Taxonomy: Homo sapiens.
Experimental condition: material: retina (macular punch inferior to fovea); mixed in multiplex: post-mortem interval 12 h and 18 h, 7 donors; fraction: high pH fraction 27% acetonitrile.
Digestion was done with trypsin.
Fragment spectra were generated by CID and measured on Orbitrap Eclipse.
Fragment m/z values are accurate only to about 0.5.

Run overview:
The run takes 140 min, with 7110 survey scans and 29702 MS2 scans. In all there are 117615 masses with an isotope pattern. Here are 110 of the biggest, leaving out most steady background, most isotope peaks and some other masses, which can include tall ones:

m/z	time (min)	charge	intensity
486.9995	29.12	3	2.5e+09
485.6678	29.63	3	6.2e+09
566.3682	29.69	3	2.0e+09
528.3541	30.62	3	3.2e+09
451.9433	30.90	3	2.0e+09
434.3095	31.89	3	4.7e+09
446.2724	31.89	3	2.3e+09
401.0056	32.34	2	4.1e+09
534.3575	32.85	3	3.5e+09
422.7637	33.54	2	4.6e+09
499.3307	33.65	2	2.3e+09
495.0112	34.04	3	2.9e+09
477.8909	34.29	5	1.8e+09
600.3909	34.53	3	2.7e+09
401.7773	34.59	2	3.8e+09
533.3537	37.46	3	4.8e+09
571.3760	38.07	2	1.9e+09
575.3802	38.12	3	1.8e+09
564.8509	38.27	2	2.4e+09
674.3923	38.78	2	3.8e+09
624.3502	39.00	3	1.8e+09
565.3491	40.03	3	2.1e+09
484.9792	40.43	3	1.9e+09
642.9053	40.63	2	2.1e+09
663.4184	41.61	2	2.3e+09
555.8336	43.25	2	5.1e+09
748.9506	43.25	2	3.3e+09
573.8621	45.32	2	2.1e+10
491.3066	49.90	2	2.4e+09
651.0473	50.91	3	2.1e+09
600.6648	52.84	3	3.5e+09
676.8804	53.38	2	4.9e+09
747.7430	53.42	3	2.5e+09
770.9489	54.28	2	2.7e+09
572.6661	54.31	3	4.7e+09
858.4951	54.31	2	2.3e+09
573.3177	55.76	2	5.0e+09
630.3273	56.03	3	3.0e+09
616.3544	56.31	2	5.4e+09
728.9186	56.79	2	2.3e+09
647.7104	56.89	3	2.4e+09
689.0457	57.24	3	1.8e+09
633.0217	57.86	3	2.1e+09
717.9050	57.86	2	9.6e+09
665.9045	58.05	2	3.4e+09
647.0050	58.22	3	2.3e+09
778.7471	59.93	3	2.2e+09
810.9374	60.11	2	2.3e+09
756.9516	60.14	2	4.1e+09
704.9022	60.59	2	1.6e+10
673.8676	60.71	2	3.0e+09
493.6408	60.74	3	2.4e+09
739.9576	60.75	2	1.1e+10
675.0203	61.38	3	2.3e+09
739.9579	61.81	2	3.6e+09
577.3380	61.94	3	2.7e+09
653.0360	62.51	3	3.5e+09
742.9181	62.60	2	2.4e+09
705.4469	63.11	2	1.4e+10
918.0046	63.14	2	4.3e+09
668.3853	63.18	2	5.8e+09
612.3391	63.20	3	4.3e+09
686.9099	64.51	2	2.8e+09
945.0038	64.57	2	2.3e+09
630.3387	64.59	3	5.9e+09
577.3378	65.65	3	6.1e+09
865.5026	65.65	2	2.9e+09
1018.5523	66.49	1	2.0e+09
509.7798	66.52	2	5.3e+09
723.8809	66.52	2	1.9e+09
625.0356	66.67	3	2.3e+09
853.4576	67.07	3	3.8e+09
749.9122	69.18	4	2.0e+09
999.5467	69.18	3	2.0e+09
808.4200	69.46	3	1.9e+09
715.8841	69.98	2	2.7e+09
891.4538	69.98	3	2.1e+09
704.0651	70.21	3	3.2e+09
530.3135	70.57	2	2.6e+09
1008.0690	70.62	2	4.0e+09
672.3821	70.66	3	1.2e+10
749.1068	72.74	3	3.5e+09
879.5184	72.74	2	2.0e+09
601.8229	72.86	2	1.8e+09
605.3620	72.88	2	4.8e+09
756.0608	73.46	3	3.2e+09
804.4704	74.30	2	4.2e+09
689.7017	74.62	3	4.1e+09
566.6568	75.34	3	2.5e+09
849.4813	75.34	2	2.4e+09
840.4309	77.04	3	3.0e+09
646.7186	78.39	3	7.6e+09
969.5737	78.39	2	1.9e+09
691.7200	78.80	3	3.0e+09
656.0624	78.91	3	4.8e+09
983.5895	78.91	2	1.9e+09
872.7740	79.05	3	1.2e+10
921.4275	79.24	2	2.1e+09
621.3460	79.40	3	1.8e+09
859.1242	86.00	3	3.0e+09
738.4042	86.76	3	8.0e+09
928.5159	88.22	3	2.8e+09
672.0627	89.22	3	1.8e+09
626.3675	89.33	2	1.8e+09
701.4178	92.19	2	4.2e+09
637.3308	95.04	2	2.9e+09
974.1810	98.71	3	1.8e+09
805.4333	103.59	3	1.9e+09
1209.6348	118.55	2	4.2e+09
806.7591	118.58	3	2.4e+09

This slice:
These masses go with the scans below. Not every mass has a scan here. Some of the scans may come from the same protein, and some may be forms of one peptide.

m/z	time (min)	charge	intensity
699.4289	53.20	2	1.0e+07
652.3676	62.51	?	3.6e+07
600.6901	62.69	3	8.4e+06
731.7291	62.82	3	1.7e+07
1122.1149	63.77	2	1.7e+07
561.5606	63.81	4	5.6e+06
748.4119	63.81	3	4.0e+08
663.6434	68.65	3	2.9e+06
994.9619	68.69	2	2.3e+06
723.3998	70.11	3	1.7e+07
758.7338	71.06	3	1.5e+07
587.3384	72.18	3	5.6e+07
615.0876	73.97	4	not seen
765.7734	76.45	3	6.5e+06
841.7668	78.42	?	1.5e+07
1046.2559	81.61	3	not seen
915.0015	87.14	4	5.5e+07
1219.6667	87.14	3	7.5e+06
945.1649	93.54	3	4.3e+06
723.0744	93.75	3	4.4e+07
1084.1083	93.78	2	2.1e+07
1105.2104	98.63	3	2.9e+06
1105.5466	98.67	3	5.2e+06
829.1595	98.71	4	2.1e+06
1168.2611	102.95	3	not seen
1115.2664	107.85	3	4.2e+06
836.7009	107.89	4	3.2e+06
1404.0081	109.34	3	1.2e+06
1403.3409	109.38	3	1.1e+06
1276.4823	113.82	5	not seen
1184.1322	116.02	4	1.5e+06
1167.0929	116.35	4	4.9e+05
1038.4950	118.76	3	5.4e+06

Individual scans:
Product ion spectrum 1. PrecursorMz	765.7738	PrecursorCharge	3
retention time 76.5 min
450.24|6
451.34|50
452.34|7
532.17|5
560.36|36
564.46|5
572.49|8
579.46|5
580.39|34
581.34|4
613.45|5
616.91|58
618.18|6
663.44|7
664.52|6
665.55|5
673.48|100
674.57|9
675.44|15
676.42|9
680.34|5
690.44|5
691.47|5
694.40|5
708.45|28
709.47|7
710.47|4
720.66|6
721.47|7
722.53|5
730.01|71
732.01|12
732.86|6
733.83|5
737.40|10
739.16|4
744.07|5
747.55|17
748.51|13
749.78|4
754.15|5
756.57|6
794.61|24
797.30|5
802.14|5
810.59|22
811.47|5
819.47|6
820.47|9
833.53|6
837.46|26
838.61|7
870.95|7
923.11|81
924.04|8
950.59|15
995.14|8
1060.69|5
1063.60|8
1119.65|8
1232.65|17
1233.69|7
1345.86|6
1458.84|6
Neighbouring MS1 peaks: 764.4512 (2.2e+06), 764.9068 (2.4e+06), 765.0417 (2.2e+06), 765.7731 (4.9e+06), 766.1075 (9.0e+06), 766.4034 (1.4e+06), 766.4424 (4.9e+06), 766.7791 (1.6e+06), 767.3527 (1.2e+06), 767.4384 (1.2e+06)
What it could be:
* (+304.21)-SSAGGVENLILLEQEK(+304.21) - 99%
Protein: Beta-adducin (ADD2, P35612)
Peak labels:
451.34  y(1)
452.34  y(1) isotope
560.36  b(9)^2
580.39  y(2)
581.34  y(2) isotope
616.91  b(10)^2
673.48  b(11)^2
690.44  y(3)-H2O
691.47  y(3)-NH3
708.45  y(3)
709.47  y(3) isotope
730.01  b(12)^2
794.61  b(13)^2
819.47  y(4)-H2O
820.47  y(4)-NH3
837.46  y(4)
838.61  y(4) isotope
923.11  b(15)^2
950.59  y(5)
1063.60  y(6)
1119.65  b(9)
1232.65  b(10)
1233.69  b(10) isotope
1345.86  b(11)
1458.84  b(12)

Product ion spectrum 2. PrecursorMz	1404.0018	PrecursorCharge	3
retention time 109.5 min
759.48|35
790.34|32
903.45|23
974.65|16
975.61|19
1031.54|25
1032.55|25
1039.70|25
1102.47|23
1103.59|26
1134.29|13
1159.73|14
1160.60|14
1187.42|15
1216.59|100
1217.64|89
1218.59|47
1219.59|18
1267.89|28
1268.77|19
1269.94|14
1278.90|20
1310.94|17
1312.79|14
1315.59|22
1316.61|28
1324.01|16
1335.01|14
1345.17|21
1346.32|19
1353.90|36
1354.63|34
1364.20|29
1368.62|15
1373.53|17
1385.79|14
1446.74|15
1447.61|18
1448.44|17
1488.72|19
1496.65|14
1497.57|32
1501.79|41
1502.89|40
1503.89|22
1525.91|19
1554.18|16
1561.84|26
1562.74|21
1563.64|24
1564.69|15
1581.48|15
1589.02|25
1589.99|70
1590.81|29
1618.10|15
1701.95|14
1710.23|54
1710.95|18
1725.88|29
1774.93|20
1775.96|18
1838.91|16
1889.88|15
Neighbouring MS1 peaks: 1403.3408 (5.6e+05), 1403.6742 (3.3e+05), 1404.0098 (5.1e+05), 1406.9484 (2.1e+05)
What it could be:
* (+304.21)-LEVLSQGQDNLSWNEIQN(+0.98)C(+57.02)IDMVNAQIQEENDR at M+2 - 25%
* (+304.21)-LEVLSQGQDNLSWN(+0.98)EIQNC(+57.02)IDMVNAQIQEENDR at M+2 - 25%
* (+304.21)-LEVLSQGQDNLSWNEIQNC(+57.02)IDMVN(+0.98)AQIQEENDR at M+2 - 10%
* (+304.21)-LEVLSQ(+0.98)GQDNLSWNEIQNC(+57.02)IDMVNAQIQEENDR at M+2 - 10%
Protein: Ras GTPase-activating-like protein IQGAP2 (IQGAP2, Q13576), if the peptide is right
Peak labels for the first candidate:
759.48  b(4)
790.34  y(6)
903.45  y(7)
974.65  b(6)
975.61  y(16)^2
1031.54  y(8)
1039.70  y(17)^2
1102.47  y(9)
1159.73  b(8)
1160.60  y(19)^2
1216.59  y(10)
1267.89  b(19)^2
1310.94  y(21)^2
1315.59  y(11)
1353.90  y(22)^2
1446.74  y(12)
1496.65  b(23)^2
1501.79  b(11)
1502.89  b(11) isotope
1561.84  y(13)
1562.74  y(13) isotope
1710.23  b(27)^2
1774.93  b(13)
1775.96  b(13) isotope

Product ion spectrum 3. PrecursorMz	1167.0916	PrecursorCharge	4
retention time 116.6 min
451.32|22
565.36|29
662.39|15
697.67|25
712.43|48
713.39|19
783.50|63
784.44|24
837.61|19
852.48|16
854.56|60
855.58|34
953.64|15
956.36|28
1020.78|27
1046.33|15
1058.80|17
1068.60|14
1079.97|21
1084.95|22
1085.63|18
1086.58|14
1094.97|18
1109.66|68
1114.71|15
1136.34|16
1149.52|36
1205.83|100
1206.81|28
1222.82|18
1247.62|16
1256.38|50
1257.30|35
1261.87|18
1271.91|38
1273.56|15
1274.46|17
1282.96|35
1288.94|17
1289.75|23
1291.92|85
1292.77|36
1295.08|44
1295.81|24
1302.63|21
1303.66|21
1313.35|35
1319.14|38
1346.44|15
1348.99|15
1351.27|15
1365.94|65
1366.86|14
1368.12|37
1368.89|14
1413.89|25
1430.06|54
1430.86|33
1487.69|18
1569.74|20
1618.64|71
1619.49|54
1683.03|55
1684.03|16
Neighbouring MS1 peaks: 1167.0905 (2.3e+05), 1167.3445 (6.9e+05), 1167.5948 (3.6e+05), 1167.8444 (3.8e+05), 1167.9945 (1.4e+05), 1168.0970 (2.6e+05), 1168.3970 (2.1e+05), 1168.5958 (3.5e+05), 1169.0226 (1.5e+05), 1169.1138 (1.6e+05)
What it could be:
* (+304.21)-VVEDDK(+304.21)VGTDMLEEQITAFEDYVQSM(+15.99)DVAAFNK(+304.21) - 99%
Protein: Elongation factor 1-beta (EEF1B2, P24534)
Peak labels:
451.32  y(1)
565.36  y(2)
697.67  b(7)^2
712.43  y(3)
713.39  y(3) isotope
783.50  y(4)
784.44  y(4) isotope
837.61  y(5)-NH3
854.56  y(5)
855.58  y(5) isotope
953.64  y(6)
956.36  b(12)^2
1020.78  b(13)^2
1068.60  y(7)
1205.83  b(16)^2
1256.38  b(17)^2
1282.96  b(18)-H2O^2
1291.92  b(18)^2
1302.63  y(9)
1303.66  y(9) isotope
1430.06  b(20)^2
1487.69  b(21)^2
1618.64  b(23)^2

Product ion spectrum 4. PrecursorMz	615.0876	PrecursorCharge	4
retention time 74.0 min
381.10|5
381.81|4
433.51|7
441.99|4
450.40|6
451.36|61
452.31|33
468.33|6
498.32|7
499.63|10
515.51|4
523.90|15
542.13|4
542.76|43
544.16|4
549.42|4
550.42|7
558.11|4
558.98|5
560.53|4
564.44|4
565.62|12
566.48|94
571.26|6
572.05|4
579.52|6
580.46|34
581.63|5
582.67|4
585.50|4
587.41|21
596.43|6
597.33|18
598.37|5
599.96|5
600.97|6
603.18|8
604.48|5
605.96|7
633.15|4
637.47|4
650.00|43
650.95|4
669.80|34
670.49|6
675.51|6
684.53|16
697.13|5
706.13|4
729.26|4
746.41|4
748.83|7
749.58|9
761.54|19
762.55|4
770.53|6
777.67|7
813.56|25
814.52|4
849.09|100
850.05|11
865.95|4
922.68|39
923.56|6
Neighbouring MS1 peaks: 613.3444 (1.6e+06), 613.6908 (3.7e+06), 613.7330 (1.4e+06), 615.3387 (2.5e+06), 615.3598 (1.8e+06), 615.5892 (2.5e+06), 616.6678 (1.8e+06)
What it could be:
* (+304.21)-NHGVVALGDTVEEAFYK(+304.21) - 95%
Protein: Beta-adducin (ADD2, P35612)
Peak labels:
451.36  y(1)
597.33  y(2)-NH3
598.37  y(2)-NH3 isotope
684.53  b(11)^2
761.54  y(3)
762.55  y(3) isotope
813.56  b(13)^2
849.09  b(14)^2
922.68  b(15)^2

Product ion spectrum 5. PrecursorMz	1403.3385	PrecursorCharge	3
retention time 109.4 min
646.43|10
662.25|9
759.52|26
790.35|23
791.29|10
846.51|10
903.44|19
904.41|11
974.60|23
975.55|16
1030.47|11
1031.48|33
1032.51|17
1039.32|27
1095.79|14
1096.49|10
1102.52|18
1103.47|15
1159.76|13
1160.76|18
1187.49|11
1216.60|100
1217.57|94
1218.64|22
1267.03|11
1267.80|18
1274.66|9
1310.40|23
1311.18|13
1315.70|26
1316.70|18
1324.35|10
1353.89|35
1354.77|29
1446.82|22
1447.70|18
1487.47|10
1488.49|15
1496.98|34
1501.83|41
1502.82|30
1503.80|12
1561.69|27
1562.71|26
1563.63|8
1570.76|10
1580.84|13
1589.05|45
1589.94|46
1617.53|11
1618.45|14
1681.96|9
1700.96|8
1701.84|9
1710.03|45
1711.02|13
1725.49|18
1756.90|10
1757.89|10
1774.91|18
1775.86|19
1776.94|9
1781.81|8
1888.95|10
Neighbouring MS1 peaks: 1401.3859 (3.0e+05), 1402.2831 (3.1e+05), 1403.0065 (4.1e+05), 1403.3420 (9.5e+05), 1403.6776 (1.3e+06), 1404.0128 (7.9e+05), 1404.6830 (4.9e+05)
What it could be:
* (+304.21)-LEVLSQGQDNLSWNEIQN(+0.98)C(+57.02)IDMVNAQIQEENDR - 35%
* (+304.21)-LEVLSQGQDNLSWNEIQNC(+57.02)IDMVN(+0.98)AQIQEENDR - 25%
* (+304.21)-LEVLSQGQDNLSWNEIQNC(+57.02)IDMVNAQ(+0.98)IQEENDR - 10%
* (+304.21)-LEVLSQGQDNLSWNEIQNC(+57.02)IDMVNAQIQEENDR at M+1 - 5%
Protein: Ras GTPase-activating-like protein IQGAP2 (IQGAP2, Q13576), if the peptide is right
Peak labels for the first candidate:
646.43  b(3)
662.25  y(5)
759.52  b(4)
790.35  y(6)
791.29  y(6) isotope
846.51  b(5)
903.44  y(7)
904.41  y(7) isotope
974.60  b(6)
1030.47  y(17)-H2O^2
1031.48  y(8)
1032.51  y(8) isotope
1102.52  y(9)
1103.47  y(9) isotope
1159.76  b(8)
1160.76  y(19)^2
1187.49  b(18)^2
1216.60  y(10)
1267.80  b(19)^2
1274.66  b(9)
1315.70  y(11)
1316.70  y(11) isotope
1324.35  b(20)^2
1353.89  y(22)^2
1446.82  y(12)
1447.70  y(12) isotope
1496.98  b(23)^2
1501.83  b(11)
1502.82  b(11) isotope
1561.69  y(13)
1562.71  y(13) isotope
1681.96  y(28)^2
1700.96  b(27)-H2O^2
1710.03  b(27)^2
1725.49  y(29)^2
1756.90  b(13)-H2O
1774.91  b(13)
1775.86  b(13) isotope
1781.81  y(30)^2
1888.95  b(14)

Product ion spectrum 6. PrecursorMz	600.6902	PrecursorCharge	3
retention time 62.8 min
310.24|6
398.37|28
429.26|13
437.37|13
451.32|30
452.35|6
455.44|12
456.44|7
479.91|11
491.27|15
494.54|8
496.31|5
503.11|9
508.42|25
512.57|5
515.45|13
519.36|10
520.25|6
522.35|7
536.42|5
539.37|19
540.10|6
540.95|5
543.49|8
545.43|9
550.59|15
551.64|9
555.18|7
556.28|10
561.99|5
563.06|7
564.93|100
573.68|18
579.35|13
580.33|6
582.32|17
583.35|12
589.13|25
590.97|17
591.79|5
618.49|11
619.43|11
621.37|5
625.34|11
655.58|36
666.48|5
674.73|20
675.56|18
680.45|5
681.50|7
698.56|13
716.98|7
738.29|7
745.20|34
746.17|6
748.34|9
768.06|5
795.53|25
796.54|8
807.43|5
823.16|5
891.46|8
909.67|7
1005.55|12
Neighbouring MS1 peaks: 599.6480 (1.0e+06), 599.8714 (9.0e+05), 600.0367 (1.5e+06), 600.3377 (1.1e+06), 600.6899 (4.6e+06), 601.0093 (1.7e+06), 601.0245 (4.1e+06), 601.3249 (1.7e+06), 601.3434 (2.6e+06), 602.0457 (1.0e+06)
What it could be:
* (+304.21)-TLVGSENPPLTVIR - 90%
Protein: Ras GTPase-activating-like protein IQGAP2 (IQGAP2, Q13576)
Peak labels:
398.37  y(7)^2
455.44  y(8)^2
494.54  b(7)-H2O^2
519.36  b(2)
618.49  b(3)
680.45  y(6)-H2O
681.50  y(6)-NH3
698.56  y(6)
795.53  y(7)
796.54  y(7) isotope
909.67  y(8)
1005.55  b(7)

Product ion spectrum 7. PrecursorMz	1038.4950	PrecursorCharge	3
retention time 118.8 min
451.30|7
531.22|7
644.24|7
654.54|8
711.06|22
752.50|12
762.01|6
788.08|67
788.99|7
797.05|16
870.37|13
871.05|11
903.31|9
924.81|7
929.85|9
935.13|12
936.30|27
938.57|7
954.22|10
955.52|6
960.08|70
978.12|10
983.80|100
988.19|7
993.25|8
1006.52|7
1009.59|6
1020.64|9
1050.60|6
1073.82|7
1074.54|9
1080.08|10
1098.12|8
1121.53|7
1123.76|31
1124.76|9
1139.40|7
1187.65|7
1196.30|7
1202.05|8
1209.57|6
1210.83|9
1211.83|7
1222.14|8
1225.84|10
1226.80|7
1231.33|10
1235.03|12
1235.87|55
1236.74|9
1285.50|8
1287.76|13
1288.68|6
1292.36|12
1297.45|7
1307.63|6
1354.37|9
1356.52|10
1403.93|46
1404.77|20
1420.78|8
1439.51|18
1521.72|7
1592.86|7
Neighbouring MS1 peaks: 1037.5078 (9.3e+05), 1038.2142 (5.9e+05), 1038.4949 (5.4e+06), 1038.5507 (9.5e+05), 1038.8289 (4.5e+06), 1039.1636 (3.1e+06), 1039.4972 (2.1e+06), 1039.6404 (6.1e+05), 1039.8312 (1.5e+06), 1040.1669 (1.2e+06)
What it could be:
* (+304.21)-VGTDMLEEQITAFEDYVQSMDVAAF - 60%
Protein: Elongation factor 1-beta (EEF1B2, P24534), if the peptide is right
Peak labels:
654.54  b(9)^2
711.06  b(10)^2
788.08  b(12)-H2O^2
797.05  b(12)^2
870.37  b(13)^2
935.13  b(14)^2
983.80  b(15)-H2O^2
1050.60  b(7)
1123.76  b(17)^2
1187.65  b(18)^2
1222.14  b(19)-H2O^2
1231.33  b(19)^2
1287.76  b(20)-H2O^2
1307.63  b(9)
1354.37  b(21)^2
1403.93  b(22)^2
1420.78  b(10)
1439.51  b(23)^2

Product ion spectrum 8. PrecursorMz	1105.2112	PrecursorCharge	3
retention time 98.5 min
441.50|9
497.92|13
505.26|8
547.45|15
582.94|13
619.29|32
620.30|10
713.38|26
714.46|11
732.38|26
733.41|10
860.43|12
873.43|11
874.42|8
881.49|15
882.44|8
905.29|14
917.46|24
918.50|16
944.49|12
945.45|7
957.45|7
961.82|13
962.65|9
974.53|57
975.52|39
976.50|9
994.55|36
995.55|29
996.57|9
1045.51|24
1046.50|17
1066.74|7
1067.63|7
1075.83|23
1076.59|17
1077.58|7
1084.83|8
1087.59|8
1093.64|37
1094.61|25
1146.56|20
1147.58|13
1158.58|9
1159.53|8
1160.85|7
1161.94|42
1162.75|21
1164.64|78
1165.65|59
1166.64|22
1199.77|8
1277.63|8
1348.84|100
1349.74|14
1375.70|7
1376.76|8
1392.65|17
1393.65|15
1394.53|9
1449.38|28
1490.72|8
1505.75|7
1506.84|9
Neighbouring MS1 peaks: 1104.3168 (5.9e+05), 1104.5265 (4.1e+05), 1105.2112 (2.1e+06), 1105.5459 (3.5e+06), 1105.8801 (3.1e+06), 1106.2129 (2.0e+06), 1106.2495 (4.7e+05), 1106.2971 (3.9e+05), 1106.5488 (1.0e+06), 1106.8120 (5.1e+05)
What it could be:
* (+304.21)-YMNPAIVAPDGFDIIDMTAGGQINSDQR - 99%
Protein: Ras GTPase-activating-like protein IQGAP2 (IQGAP2, Q13576)
Peak labels:
497.92  b(6)^2
505.26  y(4)
547.45  b(7)^2
619.29  y(5)
620.30  y(5) isotope
713.38  b(3)
714.46  b(3) isotope
732.38  y(6)
733.41  y(6) isotope
860.43  y(7)
881.49  b(5)
882.44  b(5) isotope
905.29  b(14)^2
917.46  y(8)
918.50  y(8) isotope
957.45  y(9)-NH3
961.82  b(15)^2
974.53  y(9)
975.52  y(9) isotope
994.55  b(6)
995.55  b(6) isotope
1045.51  y(10)
1046.50  y(10) isotope
1066.74  y(20)-H2O^2
1075.83  y(20)^2 or b(17)-H2O^2
1084.83  b(17)^2
1093.64  b(7)
1094.61  b(7) isotope
1146.56  y(11)
1160.85  y(22)^2
1164.64  b(8)
1165.65  b(8) isotope
1277.63  y(12)
1375.70  y(13)-NH3
1376.76  b(10)
1392.65  y(13)
1393.65  y(13) isotope
1505.75  y(14)

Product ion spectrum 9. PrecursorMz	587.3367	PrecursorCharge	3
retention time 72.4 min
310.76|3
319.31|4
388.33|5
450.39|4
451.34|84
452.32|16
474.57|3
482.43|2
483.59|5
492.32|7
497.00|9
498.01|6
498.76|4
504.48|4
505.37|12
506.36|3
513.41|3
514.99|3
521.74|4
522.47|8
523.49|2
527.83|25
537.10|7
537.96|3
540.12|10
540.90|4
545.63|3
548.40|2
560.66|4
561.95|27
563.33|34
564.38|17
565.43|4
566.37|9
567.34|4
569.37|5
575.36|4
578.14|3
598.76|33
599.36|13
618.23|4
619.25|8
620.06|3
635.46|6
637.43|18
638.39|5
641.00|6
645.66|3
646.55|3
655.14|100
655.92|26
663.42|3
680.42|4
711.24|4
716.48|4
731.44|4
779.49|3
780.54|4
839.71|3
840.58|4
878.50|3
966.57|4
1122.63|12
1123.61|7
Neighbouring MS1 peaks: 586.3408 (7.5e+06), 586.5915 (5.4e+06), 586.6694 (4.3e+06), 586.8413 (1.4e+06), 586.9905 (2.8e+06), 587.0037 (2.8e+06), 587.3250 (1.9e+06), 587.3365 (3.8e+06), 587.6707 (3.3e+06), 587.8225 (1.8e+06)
What it could be: no confident match

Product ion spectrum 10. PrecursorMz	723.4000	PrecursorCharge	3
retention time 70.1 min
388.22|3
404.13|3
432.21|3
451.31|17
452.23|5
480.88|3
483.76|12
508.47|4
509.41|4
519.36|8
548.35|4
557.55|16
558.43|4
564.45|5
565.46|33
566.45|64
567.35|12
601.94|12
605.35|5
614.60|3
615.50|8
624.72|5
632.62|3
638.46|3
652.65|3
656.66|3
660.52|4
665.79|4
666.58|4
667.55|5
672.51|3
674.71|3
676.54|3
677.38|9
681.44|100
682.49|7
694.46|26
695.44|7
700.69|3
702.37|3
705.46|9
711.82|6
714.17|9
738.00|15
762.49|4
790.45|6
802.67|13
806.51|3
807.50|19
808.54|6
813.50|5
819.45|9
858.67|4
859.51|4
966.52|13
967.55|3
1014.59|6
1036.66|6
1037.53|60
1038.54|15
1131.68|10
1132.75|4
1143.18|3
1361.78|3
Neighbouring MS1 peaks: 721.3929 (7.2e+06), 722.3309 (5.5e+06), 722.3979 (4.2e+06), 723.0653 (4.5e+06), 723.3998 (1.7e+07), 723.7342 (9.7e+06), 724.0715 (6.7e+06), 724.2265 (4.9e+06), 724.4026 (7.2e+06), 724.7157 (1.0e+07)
What it could be:
* (+304.21)-VGDEGGFAPNILENK(+304.21) - 99%
Protein: Alpha-enolase (ENO1, P06733)
Peak labels:
451.31  y(1)
452.23  y(1) isotope
483.76  b(7)^2
519.36  b(8)^2
557.55  y(7)-H2O^2
565.46  y(2)
566.45  y(7)^2
601.94  y(8)^2
677.38  y(3)-NH3 or a(4)
681.44  b(11)^2
694.46  y(3)
695.44  y(3) isotope
705.46  b(4)
738.00  b(12)^2
762.49  b(5)
790.45  y(4)-NH3
802.67  b(13)^2
807.50  y(4)
808.54  y(4) isotope
819.45  b(6)
859.51  b(14)^2
966.52  b(7)
967.55  b(7) isotope
1037.53  b(8)
1038.54  b(8) isotope
1131.68  y(7)
1132.75  y(7) isotope
1361.78  b(11)

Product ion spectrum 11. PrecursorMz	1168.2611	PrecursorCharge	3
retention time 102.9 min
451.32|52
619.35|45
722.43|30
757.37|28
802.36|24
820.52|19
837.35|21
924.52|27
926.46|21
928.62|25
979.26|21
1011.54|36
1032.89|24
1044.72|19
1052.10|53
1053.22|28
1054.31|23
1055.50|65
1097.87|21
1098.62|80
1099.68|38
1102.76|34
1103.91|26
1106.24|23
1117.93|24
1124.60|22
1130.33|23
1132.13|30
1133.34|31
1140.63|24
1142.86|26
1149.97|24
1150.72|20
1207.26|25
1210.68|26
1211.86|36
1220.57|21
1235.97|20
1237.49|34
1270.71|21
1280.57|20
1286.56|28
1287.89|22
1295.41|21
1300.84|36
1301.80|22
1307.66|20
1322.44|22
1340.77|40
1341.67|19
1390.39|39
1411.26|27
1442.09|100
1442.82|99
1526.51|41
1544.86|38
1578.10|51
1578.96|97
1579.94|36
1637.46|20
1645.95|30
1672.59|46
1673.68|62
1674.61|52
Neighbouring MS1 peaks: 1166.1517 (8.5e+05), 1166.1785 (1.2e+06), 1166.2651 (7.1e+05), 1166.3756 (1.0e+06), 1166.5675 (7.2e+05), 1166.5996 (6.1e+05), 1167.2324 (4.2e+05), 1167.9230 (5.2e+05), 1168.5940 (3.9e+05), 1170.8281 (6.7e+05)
What it could be: no confident match

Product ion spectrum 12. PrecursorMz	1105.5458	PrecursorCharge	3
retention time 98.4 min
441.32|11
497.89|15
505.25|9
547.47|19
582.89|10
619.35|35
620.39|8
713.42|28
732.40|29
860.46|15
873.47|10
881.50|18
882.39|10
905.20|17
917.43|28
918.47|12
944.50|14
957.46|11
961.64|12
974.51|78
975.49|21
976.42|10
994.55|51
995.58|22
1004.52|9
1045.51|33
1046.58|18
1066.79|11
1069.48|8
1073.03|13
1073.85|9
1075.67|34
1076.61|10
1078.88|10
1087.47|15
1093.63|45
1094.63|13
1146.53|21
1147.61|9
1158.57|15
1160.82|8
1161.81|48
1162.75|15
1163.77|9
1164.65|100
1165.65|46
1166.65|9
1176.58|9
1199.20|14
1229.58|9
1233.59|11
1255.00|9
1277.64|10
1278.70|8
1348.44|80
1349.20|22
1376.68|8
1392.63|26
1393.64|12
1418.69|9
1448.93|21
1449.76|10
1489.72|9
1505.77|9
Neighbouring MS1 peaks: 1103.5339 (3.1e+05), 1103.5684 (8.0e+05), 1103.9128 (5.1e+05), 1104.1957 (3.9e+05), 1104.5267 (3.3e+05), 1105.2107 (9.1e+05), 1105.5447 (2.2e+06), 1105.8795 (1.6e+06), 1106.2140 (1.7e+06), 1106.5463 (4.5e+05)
What it could be:
* (+304.21)-YMNPAIVAPDGFDIIDMTAGGQINSDQR at M+1 - 99%
Protein: Ras GTPase-activating-like protein IQGAP2 (IQGAP2, Q13576)
Peak labels:
505.25  y(4)
619.35  y(5)
620.39  y(5) isotope
713.42  b(3)
732.40  y(6)
860.46  y(7)
881.50  b(5)
882.39  b(5) isotope
905.20  b(14)^2
917.43  y(8)
918.47  y(8) isotope
957.46  y(9)-NH3
961.64  b(15)^2
974.51  y(9)
975.49  y(9) isotope
994.55  b(6)
995.58  b(6) isotope
1045.51  y(10)
1046.58  y(10) isotope
1075.67  y(20)^2
1093.63  b(7)
1094.63  b(7) isotope
1146.53  y(11)
1160.82  y(22)^2
1161.81  b(19)-H2O^2
1164.65  b(8)
1165.65  b(8) isotope
1199.20  b(20)^2
1277.64  y(12)
1278.70  y(12) isotope
1348.44  b(23)^2
1376.68  b(10)
1392.63  y(13)
1393.64  y(13) isotope
1448.93  b(25)^2
1505.77  y(14)

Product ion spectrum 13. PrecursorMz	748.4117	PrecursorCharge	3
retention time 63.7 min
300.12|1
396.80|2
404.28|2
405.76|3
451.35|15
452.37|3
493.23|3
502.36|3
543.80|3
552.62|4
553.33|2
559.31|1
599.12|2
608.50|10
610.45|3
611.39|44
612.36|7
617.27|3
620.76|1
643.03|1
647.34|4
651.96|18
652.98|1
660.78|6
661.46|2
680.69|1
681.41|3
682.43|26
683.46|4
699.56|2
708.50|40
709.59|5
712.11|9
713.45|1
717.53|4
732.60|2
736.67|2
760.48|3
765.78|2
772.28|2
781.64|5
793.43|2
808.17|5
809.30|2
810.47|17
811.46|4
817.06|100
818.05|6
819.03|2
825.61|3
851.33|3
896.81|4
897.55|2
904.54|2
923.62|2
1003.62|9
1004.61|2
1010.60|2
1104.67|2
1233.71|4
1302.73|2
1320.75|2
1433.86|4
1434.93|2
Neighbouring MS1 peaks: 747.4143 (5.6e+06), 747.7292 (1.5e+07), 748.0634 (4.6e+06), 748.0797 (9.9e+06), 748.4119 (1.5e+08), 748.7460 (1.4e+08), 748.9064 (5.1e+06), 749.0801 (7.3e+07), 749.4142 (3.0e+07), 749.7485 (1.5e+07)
What it could be:
* (+304.21)-VN(+0.98)QIGSVTESLQAC(+57.02)K(+304.21) - 85%
* (+304.21)-VN(+0.98)QIGSVTESIQAC(+57.02)K(+304.21) - 10%
Protein: Alpha-enolase (ENO1, P06733) (or a close relative)
Peak labels for the first candidate:
404.28  b(1)
405.76  y(4)^2
451.35  y(1)
452.37  y(1) isotope
543.80  b(8)-H2O^2
608.50  b(9)-H2O^2
611.39  y(2)
612.36  y(2) isotope
617.27  b(9)^2
647.34  b(3)
651.96  b(10)-H2O^2
660.78  b(10)^2
682.43  y(3)
683.46  y(3) isotope
708.50  b(11)-H2O^2
717.53  b(11)^2
760.48  b(4)
781.64  b(12)^2
810.47  y(4)
811.46  y(4) isotope
817.06  b(13)^2
904.54  b(6)
1003.62  b(7)
1004.61  b(7) isotope
1010.60  y(6)
1104.67  b(8)
1233.71  b(9)
1320.75  b(10)
1433.86  b(11)
1434.93  b(11) isotope

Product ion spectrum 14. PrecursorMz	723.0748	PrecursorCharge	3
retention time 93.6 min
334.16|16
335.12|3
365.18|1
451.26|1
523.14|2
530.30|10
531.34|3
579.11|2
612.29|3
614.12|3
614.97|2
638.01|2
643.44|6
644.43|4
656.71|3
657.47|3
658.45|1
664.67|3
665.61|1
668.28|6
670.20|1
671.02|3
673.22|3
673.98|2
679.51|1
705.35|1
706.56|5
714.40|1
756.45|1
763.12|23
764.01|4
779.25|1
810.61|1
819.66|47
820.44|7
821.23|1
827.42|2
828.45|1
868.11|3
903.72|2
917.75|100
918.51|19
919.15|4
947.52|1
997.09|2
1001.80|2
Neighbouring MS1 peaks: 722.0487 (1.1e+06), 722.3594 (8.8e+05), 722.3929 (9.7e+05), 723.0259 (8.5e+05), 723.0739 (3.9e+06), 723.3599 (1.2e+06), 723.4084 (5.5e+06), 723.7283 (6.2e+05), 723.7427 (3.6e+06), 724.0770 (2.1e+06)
What it could be:
* (+304.21)-HIADLAGNSEVILPVPAF - 90%
Protein: Alpha-enolase (ENO1, P06733)
Peak labels:
334.16  y(3)
530.30  y(5)
531.34  y(5) isotope
643.44  y(6)
656.71  b(10)^2
706.56  b(11)^2
763.12  b(12)^2
819.66  b(13)^2
868.11  b(14)^2
917.75  b(15)^2

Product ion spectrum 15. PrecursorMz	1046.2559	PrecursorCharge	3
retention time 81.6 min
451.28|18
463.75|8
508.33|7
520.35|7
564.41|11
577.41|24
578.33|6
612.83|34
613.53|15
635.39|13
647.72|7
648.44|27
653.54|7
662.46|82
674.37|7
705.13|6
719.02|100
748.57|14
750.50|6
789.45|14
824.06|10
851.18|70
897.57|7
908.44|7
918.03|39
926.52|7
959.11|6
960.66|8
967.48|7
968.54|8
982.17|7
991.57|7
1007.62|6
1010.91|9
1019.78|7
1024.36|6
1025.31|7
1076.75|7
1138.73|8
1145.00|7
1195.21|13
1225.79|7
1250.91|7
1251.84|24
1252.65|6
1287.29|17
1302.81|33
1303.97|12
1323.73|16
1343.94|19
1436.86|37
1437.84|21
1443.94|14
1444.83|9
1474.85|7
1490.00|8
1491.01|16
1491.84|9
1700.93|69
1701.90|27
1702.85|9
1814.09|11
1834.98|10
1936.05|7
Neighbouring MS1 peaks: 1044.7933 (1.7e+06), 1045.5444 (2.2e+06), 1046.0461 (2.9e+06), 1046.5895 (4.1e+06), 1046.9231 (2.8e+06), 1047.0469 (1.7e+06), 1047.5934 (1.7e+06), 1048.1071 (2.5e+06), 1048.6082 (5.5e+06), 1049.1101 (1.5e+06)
What it could be:
* (+304.21)-QAAVDHINAVIPEGDPENTLLALK(+304.21) - 99%
Protein: Ras GTPase-activating-like protein IQGAP2 (IQGAP2, Q13576)
Peak labels:
451.28  y(1)
463.75  b(6)^2
520.35  b(7)^2
564.41  y(2)
577.41  b(8)^2
612.83  b(9)^2
635.39  y(3)
662.46  b(10)^2
674.37  b(4)
719.02  b(11)^2
748.57  y(4)
789.45  b(5)
851.18  y(13)^2
908.44  b(6)-H2O
918.03  b(15)^2
926.52  b(6)
1076.75  y(7)
1138.73  b(19)^2
1195.21  b(20)^2
1251.84  b(21)^2
1287.29  b(22)^2
1302.81  y(9)
1303.97  y(9) isotope
1323.73  b(10)
1343.94  b(23)^2 or y(23)-H2O^2
1436.86  b(11)
1437.84  b(11) isotope
1474.85  y(11)
1700.93  y(13)
1701.90  y(13) isotope
1814.09  y(14)
1834.98  b(15)

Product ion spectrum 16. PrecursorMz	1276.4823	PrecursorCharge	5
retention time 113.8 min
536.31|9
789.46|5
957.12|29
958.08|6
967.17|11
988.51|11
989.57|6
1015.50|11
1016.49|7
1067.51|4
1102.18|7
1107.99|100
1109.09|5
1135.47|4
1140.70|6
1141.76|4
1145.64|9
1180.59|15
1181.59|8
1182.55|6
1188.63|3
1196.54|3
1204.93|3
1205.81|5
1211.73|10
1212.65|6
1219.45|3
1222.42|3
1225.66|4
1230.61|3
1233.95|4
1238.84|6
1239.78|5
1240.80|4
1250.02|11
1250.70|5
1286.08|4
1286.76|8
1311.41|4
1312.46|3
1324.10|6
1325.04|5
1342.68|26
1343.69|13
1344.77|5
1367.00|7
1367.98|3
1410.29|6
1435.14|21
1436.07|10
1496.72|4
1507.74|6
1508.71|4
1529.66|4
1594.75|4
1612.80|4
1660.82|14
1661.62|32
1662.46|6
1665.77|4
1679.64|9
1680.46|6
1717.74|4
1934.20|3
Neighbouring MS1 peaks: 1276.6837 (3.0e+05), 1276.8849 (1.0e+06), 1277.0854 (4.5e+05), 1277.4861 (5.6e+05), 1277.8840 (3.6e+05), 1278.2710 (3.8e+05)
What it could be: no confident match

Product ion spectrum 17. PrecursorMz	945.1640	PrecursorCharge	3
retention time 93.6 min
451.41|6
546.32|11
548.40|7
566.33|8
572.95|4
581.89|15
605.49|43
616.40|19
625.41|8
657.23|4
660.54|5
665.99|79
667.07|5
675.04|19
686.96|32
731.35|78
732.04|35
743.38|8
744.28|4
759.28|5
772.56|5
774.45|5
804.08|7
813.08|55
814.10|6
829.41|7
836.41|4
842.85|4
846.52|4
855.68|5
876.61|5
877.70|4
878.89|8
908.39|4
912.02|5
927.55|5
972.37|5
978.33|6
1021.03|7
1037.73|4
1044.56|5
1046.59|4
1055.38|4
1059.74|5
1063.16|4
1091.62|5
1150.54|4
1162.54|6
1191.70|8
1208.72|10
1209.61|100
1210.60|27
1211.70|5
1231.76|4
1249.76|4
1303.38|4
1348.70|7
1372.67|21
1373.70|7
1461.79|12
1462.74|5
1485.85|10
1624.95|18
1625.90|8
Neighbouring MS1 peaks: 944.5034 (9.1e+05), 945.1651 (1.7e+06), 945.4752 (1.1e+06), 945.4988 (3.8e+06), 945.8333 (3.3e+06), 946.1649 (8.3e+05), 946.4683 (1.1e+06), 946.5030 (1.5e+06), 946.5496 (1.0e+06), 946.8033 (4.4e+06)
What it could be:
* (+304.21)-SVN(+0.98)SLDGLASVLYPGC(+57.02)DTLDK(+304.21) - 95%
Protein: Fatty acid CoA ligase Acsl3 (ACSL3, O95573)
Peak labels:
451.41  y(1)
546.32  b(8)^2
548.40  y(2)-H2O
566.33  y(2)
581.89  b(9)^2
605.49  y(8)^2
616.40  b(10)-H2O^2
625.41  b(10)^2
665.99  b(11)-H2O^2
675.04  b(11)^2
686.96  y(9)^2
731.35  b(12)^2
743.38  y(10)^2
804.08  b(13)-H2O^2
813.08  b(13)^2
836.41  y(12)^2
1091.62  b(8)
1162.54  b(9)
1191.70  y(8)-H2O or b(20)^2
1209.61  y(8)
1210.60  y(8) isotope
1249.76  b(10)
1348.70  b(11)
1372.67  y(9)
1373.70  y(9) isotope
1461.79  b(12)
1462.74  b(12) isotope
1485.85  y(10)
1624.95  b(13)
1625.90  b(13) isotope

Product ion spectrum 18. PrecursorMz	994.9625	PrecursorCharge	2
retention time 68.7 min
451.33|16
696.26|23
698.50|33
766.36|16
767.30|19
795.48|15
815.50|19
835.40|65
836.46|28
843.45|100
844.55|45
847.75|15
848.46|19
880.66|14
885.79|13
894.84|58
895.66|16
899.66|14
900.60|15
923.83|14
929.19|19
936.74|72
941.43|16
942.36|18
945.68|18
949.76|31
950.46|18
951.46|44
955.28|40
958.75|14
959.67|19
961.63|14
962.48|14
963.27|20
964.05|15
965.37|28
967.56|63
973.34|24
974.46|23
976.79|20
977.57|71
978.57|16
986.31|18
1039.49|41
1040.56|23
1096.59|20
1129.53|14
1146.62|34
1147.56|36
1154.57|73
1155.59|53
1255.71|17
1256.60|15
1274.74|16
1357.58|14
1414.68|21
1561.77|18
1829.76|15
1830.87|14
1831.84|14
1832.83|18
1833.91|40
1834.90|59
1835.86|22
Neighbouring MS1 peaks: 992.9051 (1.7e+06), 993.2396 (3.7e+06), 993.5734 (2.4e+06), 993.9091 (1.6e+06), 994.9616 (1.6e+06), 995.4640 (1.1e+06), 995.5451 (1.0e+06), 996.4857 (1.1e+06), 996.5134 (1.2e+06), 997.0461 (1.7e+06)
What it could be:
* (+304.21)-GSSC(+57.02)FPVDTTGFC(+57.02)LH - 90%
Protein: Beta-adducin (ADD2, P35612)
Peak labels:
696.26  b(4)
815.50  a(5)
835.40  y(7)
836.46  y(7) isotope
843.45  b(5)
844.55  b(5) isotope
950.46  y(8)
986.31  precursor-H2O^2
1039.49  b(7)
1040.56  b(7) isotope
1146.62  y(10)
1154.57  b(8)
1155.59  b(8) isotope
1255.71  b(9)
1256.60  b(9) isotope
1833.91  b(14)

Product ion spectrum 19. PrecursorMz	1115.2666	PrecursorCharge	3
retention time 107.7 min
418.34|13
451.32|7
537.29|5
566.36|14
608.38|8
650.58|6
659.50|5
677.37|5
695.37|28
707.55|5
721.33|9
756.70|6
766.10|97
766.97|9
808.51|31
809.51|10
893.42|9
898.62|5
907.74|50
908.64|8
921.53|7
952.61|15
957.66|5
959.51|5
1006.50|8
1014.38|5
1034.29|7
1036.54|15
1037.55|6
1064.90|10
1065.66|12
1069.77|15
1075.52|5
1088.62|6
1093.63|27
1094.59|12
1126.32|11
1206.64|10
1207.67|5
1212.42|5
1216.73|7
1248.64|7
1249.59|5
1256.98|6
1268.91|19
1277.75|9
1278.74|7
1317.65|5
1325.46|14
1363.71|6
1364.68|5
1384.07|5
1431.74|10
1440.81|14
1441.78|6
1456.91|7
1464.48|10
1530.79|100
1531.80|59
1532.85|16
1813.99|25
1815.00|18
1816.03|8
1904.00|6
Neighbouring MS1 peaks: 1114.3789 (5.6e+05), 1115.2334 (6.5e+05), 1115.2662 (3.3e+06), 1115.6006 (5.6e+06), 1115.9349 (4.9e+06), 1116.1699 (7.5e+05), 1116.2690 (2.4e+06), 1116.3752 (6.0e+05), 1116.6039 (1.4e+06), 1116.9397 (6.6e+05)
What it could be:
* (+304.21)-IPVTDEEQTNVPYIYAIGDILEDK(+304.21) - 99%
Protein: Thioredoxin reductase 1, cytoplasmic (TXNRD1, Q16881)
Peak labels:
418.34  b(1)
451.32  y(1)
566.36  y(2)
677.37  y(3)-H2O
695.37  y(3)
766.10  b(11)^2
808.51  y(4)
809.51  y(4) isotope
898.62  y(13)-H2O^2
907.74  y(13)^2
921.53  y(5)
952.61  b(14)^2
959.51  b(6)
1034.29  b(15)^2
1036.54  y(6)
1037.55  y(6) isotope
1064.90  y(16)^2
1069.77  b(16)^2
1075.52  y(7)-H2O
1088.62  b(7)
1093.63  y(7)
1094.59  y(7) isotope
1126.32  b(17)^2
1206.64  y(8)
1207.67  y(8) isotope
1212.42  b(19)^2
1216.73  b(8)
1248.64  y(19)-H2O^2
1268.91  b(20)^2
1277.75  y(9)
1278.74  y(9) isotope
1317.65  b(9)
1325.46  b(21)^2
1431.74  b(10)
1440.81  y(10)
1441.78  y(10) isotope
1530.79  b(11)
1531.80  b(11) isotope
1813.99  y(13)
1815.00  y(13) isotope
1904.00  b(14)

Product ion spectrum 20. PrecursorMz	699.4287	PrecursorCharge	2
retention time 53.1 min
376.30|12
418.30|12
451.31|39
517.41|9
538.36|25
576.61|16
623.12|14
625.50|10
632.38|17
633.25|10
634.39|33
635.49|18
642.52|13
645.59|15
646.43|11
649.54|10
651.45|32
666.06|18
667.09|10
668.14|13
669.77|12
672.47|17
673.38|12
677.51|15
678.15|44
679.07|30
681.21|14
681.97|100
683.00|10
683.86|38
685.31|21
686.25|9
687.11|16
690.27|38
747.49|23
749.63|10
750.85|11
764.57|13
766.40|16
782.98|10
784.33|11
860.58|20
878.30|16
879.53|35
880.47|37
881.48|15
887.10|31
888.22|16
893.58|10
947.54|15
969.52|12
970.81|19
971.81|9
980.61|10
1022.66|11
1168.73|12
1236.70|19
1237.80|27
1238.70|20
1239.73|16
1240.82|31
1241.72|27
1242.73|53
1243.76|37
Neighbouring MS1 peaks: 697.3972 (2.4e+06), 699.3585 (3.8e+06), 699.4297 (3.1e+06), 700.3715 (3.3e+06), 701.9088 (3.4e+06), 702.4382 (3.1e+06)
What it could be:
* (+304.21)-AEEILSK(+304.21) - 95%
Protein: Beta-adducin (ADD2, P35612) (or a close relative)
Peak labels:
376.30  b(1)
451.31  y(1)
538.36  y(2)
634.39  b(3)
651.45  y(3)
690.27  precursor-H2O^2
747.49  b(4)
764.57  y(4)
860.58  b(5)
893.58  y(5)
947.54  b(6)
1022.66  y(6)

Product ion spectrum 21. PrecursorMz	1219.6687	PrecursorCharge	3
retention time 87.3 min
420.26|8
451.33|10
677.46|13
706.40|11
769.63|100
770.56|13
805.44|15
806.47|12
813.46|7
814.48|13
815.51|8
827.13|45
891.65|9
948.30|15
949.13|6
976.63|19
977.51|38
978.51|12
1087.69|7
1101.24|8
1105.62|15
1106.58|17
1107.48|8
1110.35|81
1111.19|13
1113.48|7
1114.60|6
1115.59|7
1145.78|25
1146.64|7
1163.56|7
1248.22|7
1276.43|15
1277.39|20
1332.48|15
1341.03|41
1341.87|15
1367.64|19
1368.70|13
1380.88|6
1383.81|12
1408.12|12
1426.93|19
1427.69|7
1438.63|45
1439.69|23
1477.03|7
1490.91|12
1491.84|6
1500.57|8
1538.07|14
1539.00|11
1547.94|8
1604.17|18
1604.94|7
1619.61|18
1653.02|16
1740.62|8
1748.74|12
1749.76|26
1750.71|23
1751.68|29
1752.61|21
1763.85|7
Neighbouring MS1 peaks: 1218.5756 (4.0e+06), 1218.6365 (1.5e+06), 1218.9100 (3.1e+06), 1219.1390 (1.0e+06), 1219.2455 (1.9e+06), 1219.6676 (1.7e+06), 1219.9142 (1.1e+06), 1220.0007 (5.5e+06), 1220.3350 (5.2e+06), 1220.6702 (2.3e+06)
What it could be:
* (+304.21)-DATNVGDEGGFAPNILEN(+0.98)K(+304.21)EGLELLK(+304.21) - 99%
Protein: Alpha-enolase (ENO1, P06733)
Peak labels:
420.26  b(1)
451.33  y(1)
677.46  y(3)
706.40  b(4)
769.63  y(8)^2
805.44  b(5)
813.46  y(16)^3
827.13  y(9)^2
891.65  y(10)^2
948.30  y(11)^2
976.63  y(6)
977.51  b(7)
978.51  b(7) isotope
1087.69  y(7)-H2O
1101.24  y(14)-H2O^2
1105.62  y(7)
1106.58  b(8)
1107.48  b(8) isotope
1110.35  y(14)^2
1145.78  y(15)^2
1163.56  b(9)
1248.22  y(17)^2
1276.43  y(18)^2
1341.03  y(19)^2 or b(20)^2
1367.64  b(11)
1368.70  b(11) isotope
1426.93  y(21)^2
1438.63  b(12)
1439.69  b(12) isotope
1490.91  b(23)^2
1538.07  y(8)
1539.00  y(8) isotope
1604.17  b(25)^2
1619.61  y(25)^2
1653.02  y(9)

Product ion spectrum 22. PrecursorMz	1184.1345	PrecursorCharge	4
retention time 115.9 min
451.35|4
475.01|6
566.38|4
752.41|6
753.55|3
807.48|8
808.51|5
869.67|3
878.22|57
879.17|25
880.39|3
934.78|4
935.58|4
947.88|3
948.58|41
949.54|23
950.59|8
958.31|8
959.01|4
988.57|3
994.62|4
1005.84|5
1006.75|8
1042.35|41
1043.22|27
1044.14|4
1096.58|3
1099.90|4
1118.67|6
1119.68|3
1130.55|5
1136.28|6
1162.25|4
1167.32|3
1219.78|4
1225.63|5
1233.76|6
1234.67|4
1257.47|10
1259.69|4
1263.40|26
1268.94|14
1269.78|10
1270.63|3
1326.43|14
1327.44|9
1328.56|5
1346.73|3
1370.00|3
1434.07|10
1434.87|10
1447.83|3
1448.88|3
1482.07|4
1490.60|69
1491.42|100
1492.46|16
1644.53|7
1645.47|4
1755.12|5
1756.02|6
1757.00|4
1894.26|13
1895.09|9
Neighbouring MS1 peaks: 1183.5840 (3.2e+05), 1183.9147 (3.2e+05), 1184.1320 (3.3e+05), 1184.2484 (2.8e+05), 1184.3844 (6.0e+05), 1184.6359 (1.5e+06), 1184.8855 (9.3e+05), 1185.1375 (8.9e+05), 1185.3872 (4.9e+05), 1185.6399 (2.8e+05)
What it could be:
* (+304.21)-SMILEDLESALAEHAPAPQEVNSELPPLTIDGIPVSVDK(+304.21) - 90%
Protein: Nuclear respiratory factor 1 (NRF1, Q16656)
Peak labels:
451.35  y(1)
475.01  y(6)^2
566.38  y(2)
752.41  y(4)
753.55  y(4) isotope
878.22  y(14)^2 or b(5)
934.78  y(15)^2
948.58  y(6)
949.54  y(6) isotope
958.31  b(15)^2
1006.75  b(16)^2
1042.35  b(17)^2
1118.67  y(8)
1119.68  y(8) isotope
1233.76  y(9)
1234.67  y(9) isotope
1259.69  b(21)-H2O^2
1268.94  b(21)^2 or y(21)-H2O^2
1326.43  y(22)^2
1346.73  y(10)
1434.07  b(24)^2
1447.83  y(11)
1448.88  y(11) isotope
1490.60  b(25)^2
1755.12  y(14)
1756.02  y(14) isotope

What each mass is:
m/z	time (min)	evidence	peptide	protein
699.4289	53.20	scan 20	(+304.21)-AEEILSK(+304.21)	ADD2 (or a close relative)
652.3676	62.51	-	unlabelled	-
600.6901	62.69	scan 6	(+304.21)-TLVGSENPPLTVIR	IQGAP2
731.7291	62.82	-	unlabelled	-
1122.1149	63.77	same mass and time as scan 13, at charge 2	(+304.21)-VN(+0.98)QIGSVTESLQAC(+57.02)K(+304.21)	ENO1 (or a close relative)
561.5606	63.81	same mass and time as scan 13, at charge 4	(+304.21)-VN(+0.98)QIGSVTESLQAC(+57.02)K(+304.21)	ENO1 (or a close relative)
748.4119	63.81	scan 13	(+304.21)-VN(+0.98)QIGSVTESLQAC(+57.02)K(+304.21)	ENO1 (or a close relative)
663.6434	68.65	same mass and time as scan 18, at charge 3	(+304.21)-GSSC(+57.02)FPVDTTGFC(+57.02)LH	ADD2
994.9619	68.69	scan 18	(+304.21)-GSSC(+57.02)FPVDTTGFC(+57.02)LH	ADD2
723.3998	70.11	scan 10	(+304.21)-VGDEGGFAPNILENK(+304.21)	ENO1
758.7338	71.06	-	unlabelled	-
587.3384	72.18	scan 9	unlabelled	-
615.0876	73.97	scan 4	(+304.21)-NHGVVALGDTVEEAFYK(+304.21)	ADD2
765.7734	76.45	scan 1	(+304.21)-SSAGGVENLILLEQEK(+304.21)	ADD2
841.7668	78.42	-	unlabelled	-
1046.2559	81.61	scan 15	(+304.21)-QAAVDHINAVIPEGDPENTLLALK(+304.21)	IQGAP2
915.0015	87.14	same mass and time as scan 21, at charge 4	(+304.21)-DATNVGDEGGFAPNILEN(+0.98)K(+304.21)EGLELLK(+304.21)	ENO1
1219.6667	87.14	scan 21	(+304.21)-DATNVGDEGGFAPNILEN(+0.98)K(+304.21)EGLELLK(+304.21)	ENO1
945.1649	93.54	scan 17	(+304.21)-SVN(+0.98)SLDGLASVLYPGC(+57.02)DTLDK(+304.21)	ACSL3
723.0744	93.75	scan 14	(+304.21)-HIADLAGNSEVILPVPAF	ENO1
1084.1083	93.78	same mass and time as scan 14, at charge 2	(+304.21)-HIADLAGNSEVILPVPAF	ENO1
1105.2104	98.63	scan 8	(+304.21)-YMNPAIVAPDGFDIIDMTAGGQINSDQR	IQGAP2
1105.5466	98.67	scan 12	(+304.21)-YMNPAIVAPDGFDIIDMTAGGQINSDQR at M+1	IQGAP2
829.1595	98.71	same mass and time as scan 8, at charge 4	(+304.21)-YMNPAIVAPDGFDIIDMTAGGQINSDQR	IQGAP2
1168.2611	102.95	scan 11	unlabelled	-
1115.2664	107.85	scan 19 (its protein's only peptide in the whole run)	(+304.21)-IPVTDEEQTNVPYIYAIGDILEDK(+304.21)	TXNRD1 (rests on one peptide)
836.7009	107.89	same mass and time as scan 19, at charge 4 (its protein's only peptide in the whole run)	(+304.21)-IPVTDEEQTNVPYIYAIGDILEDK(+304.21)	TXNRD1 (rests on one peptide)
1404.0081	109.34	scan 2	(+304.21)-LEVLSQGQDNLSWNEIQN(+0.98)C(+57.02)IDMVNAQIQEENDR at M+2 (only a guess)	IQGAP2, if the peptide is right
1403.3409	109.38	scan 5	(+304.21)-LEVLSQGQDNLSWNEIQN(+0.98)C(+57.02)IDMVNAQIQEENDR (only a guess)	IQGAP2, if the peptide is right
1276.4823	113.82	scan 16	unlabelled	-
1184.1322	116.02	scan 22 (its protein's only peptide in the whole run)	(+304.21)-SMILEDLESALAEHAPAPQEVNSELPPLTIDGIPVSVDK(+304.21)	NRF1 (rests on one peptide)
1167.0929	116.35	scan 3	(+304.21)-VVEDDK(+304.21)VGTDMLEEQITAFEDYVQSM(+15.99)DVAAFNK(+304.21)	EEF1B2
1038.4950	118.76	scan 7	(+304.21)-VGTDMLEEQITAFEDYVQSMDVAAF (uncertain)	EEF1B2, if the peptide is right

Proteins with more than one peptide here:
- Scans 1, 4, 18 and 20: 4 peptides of Beta-adducin (ADD2, P35612). These scans cover residues 198-212, 289-305, 321-336 and 658-664 of its 726 residues. 1 of the peptides could also come from a close relative.
- Scans 6, 8, 12 and 15: 3 peptides of Ras GTPase-activating-like protein IQGAP2 (IQGAP2, Q13576). These scans cover residues 304-327, 772-785 and 1108-1135 of its 1575 residues. Scans 2 and 5 may belong here too.
- Scans 10, 13, 14 and 21: 4 peptides of Alpha-enolase (ENO1, P06733). These scans cover residues 133-150, 203-228 and 344-358 of its 434 residues. 1 of the peptides could also come from a close relative.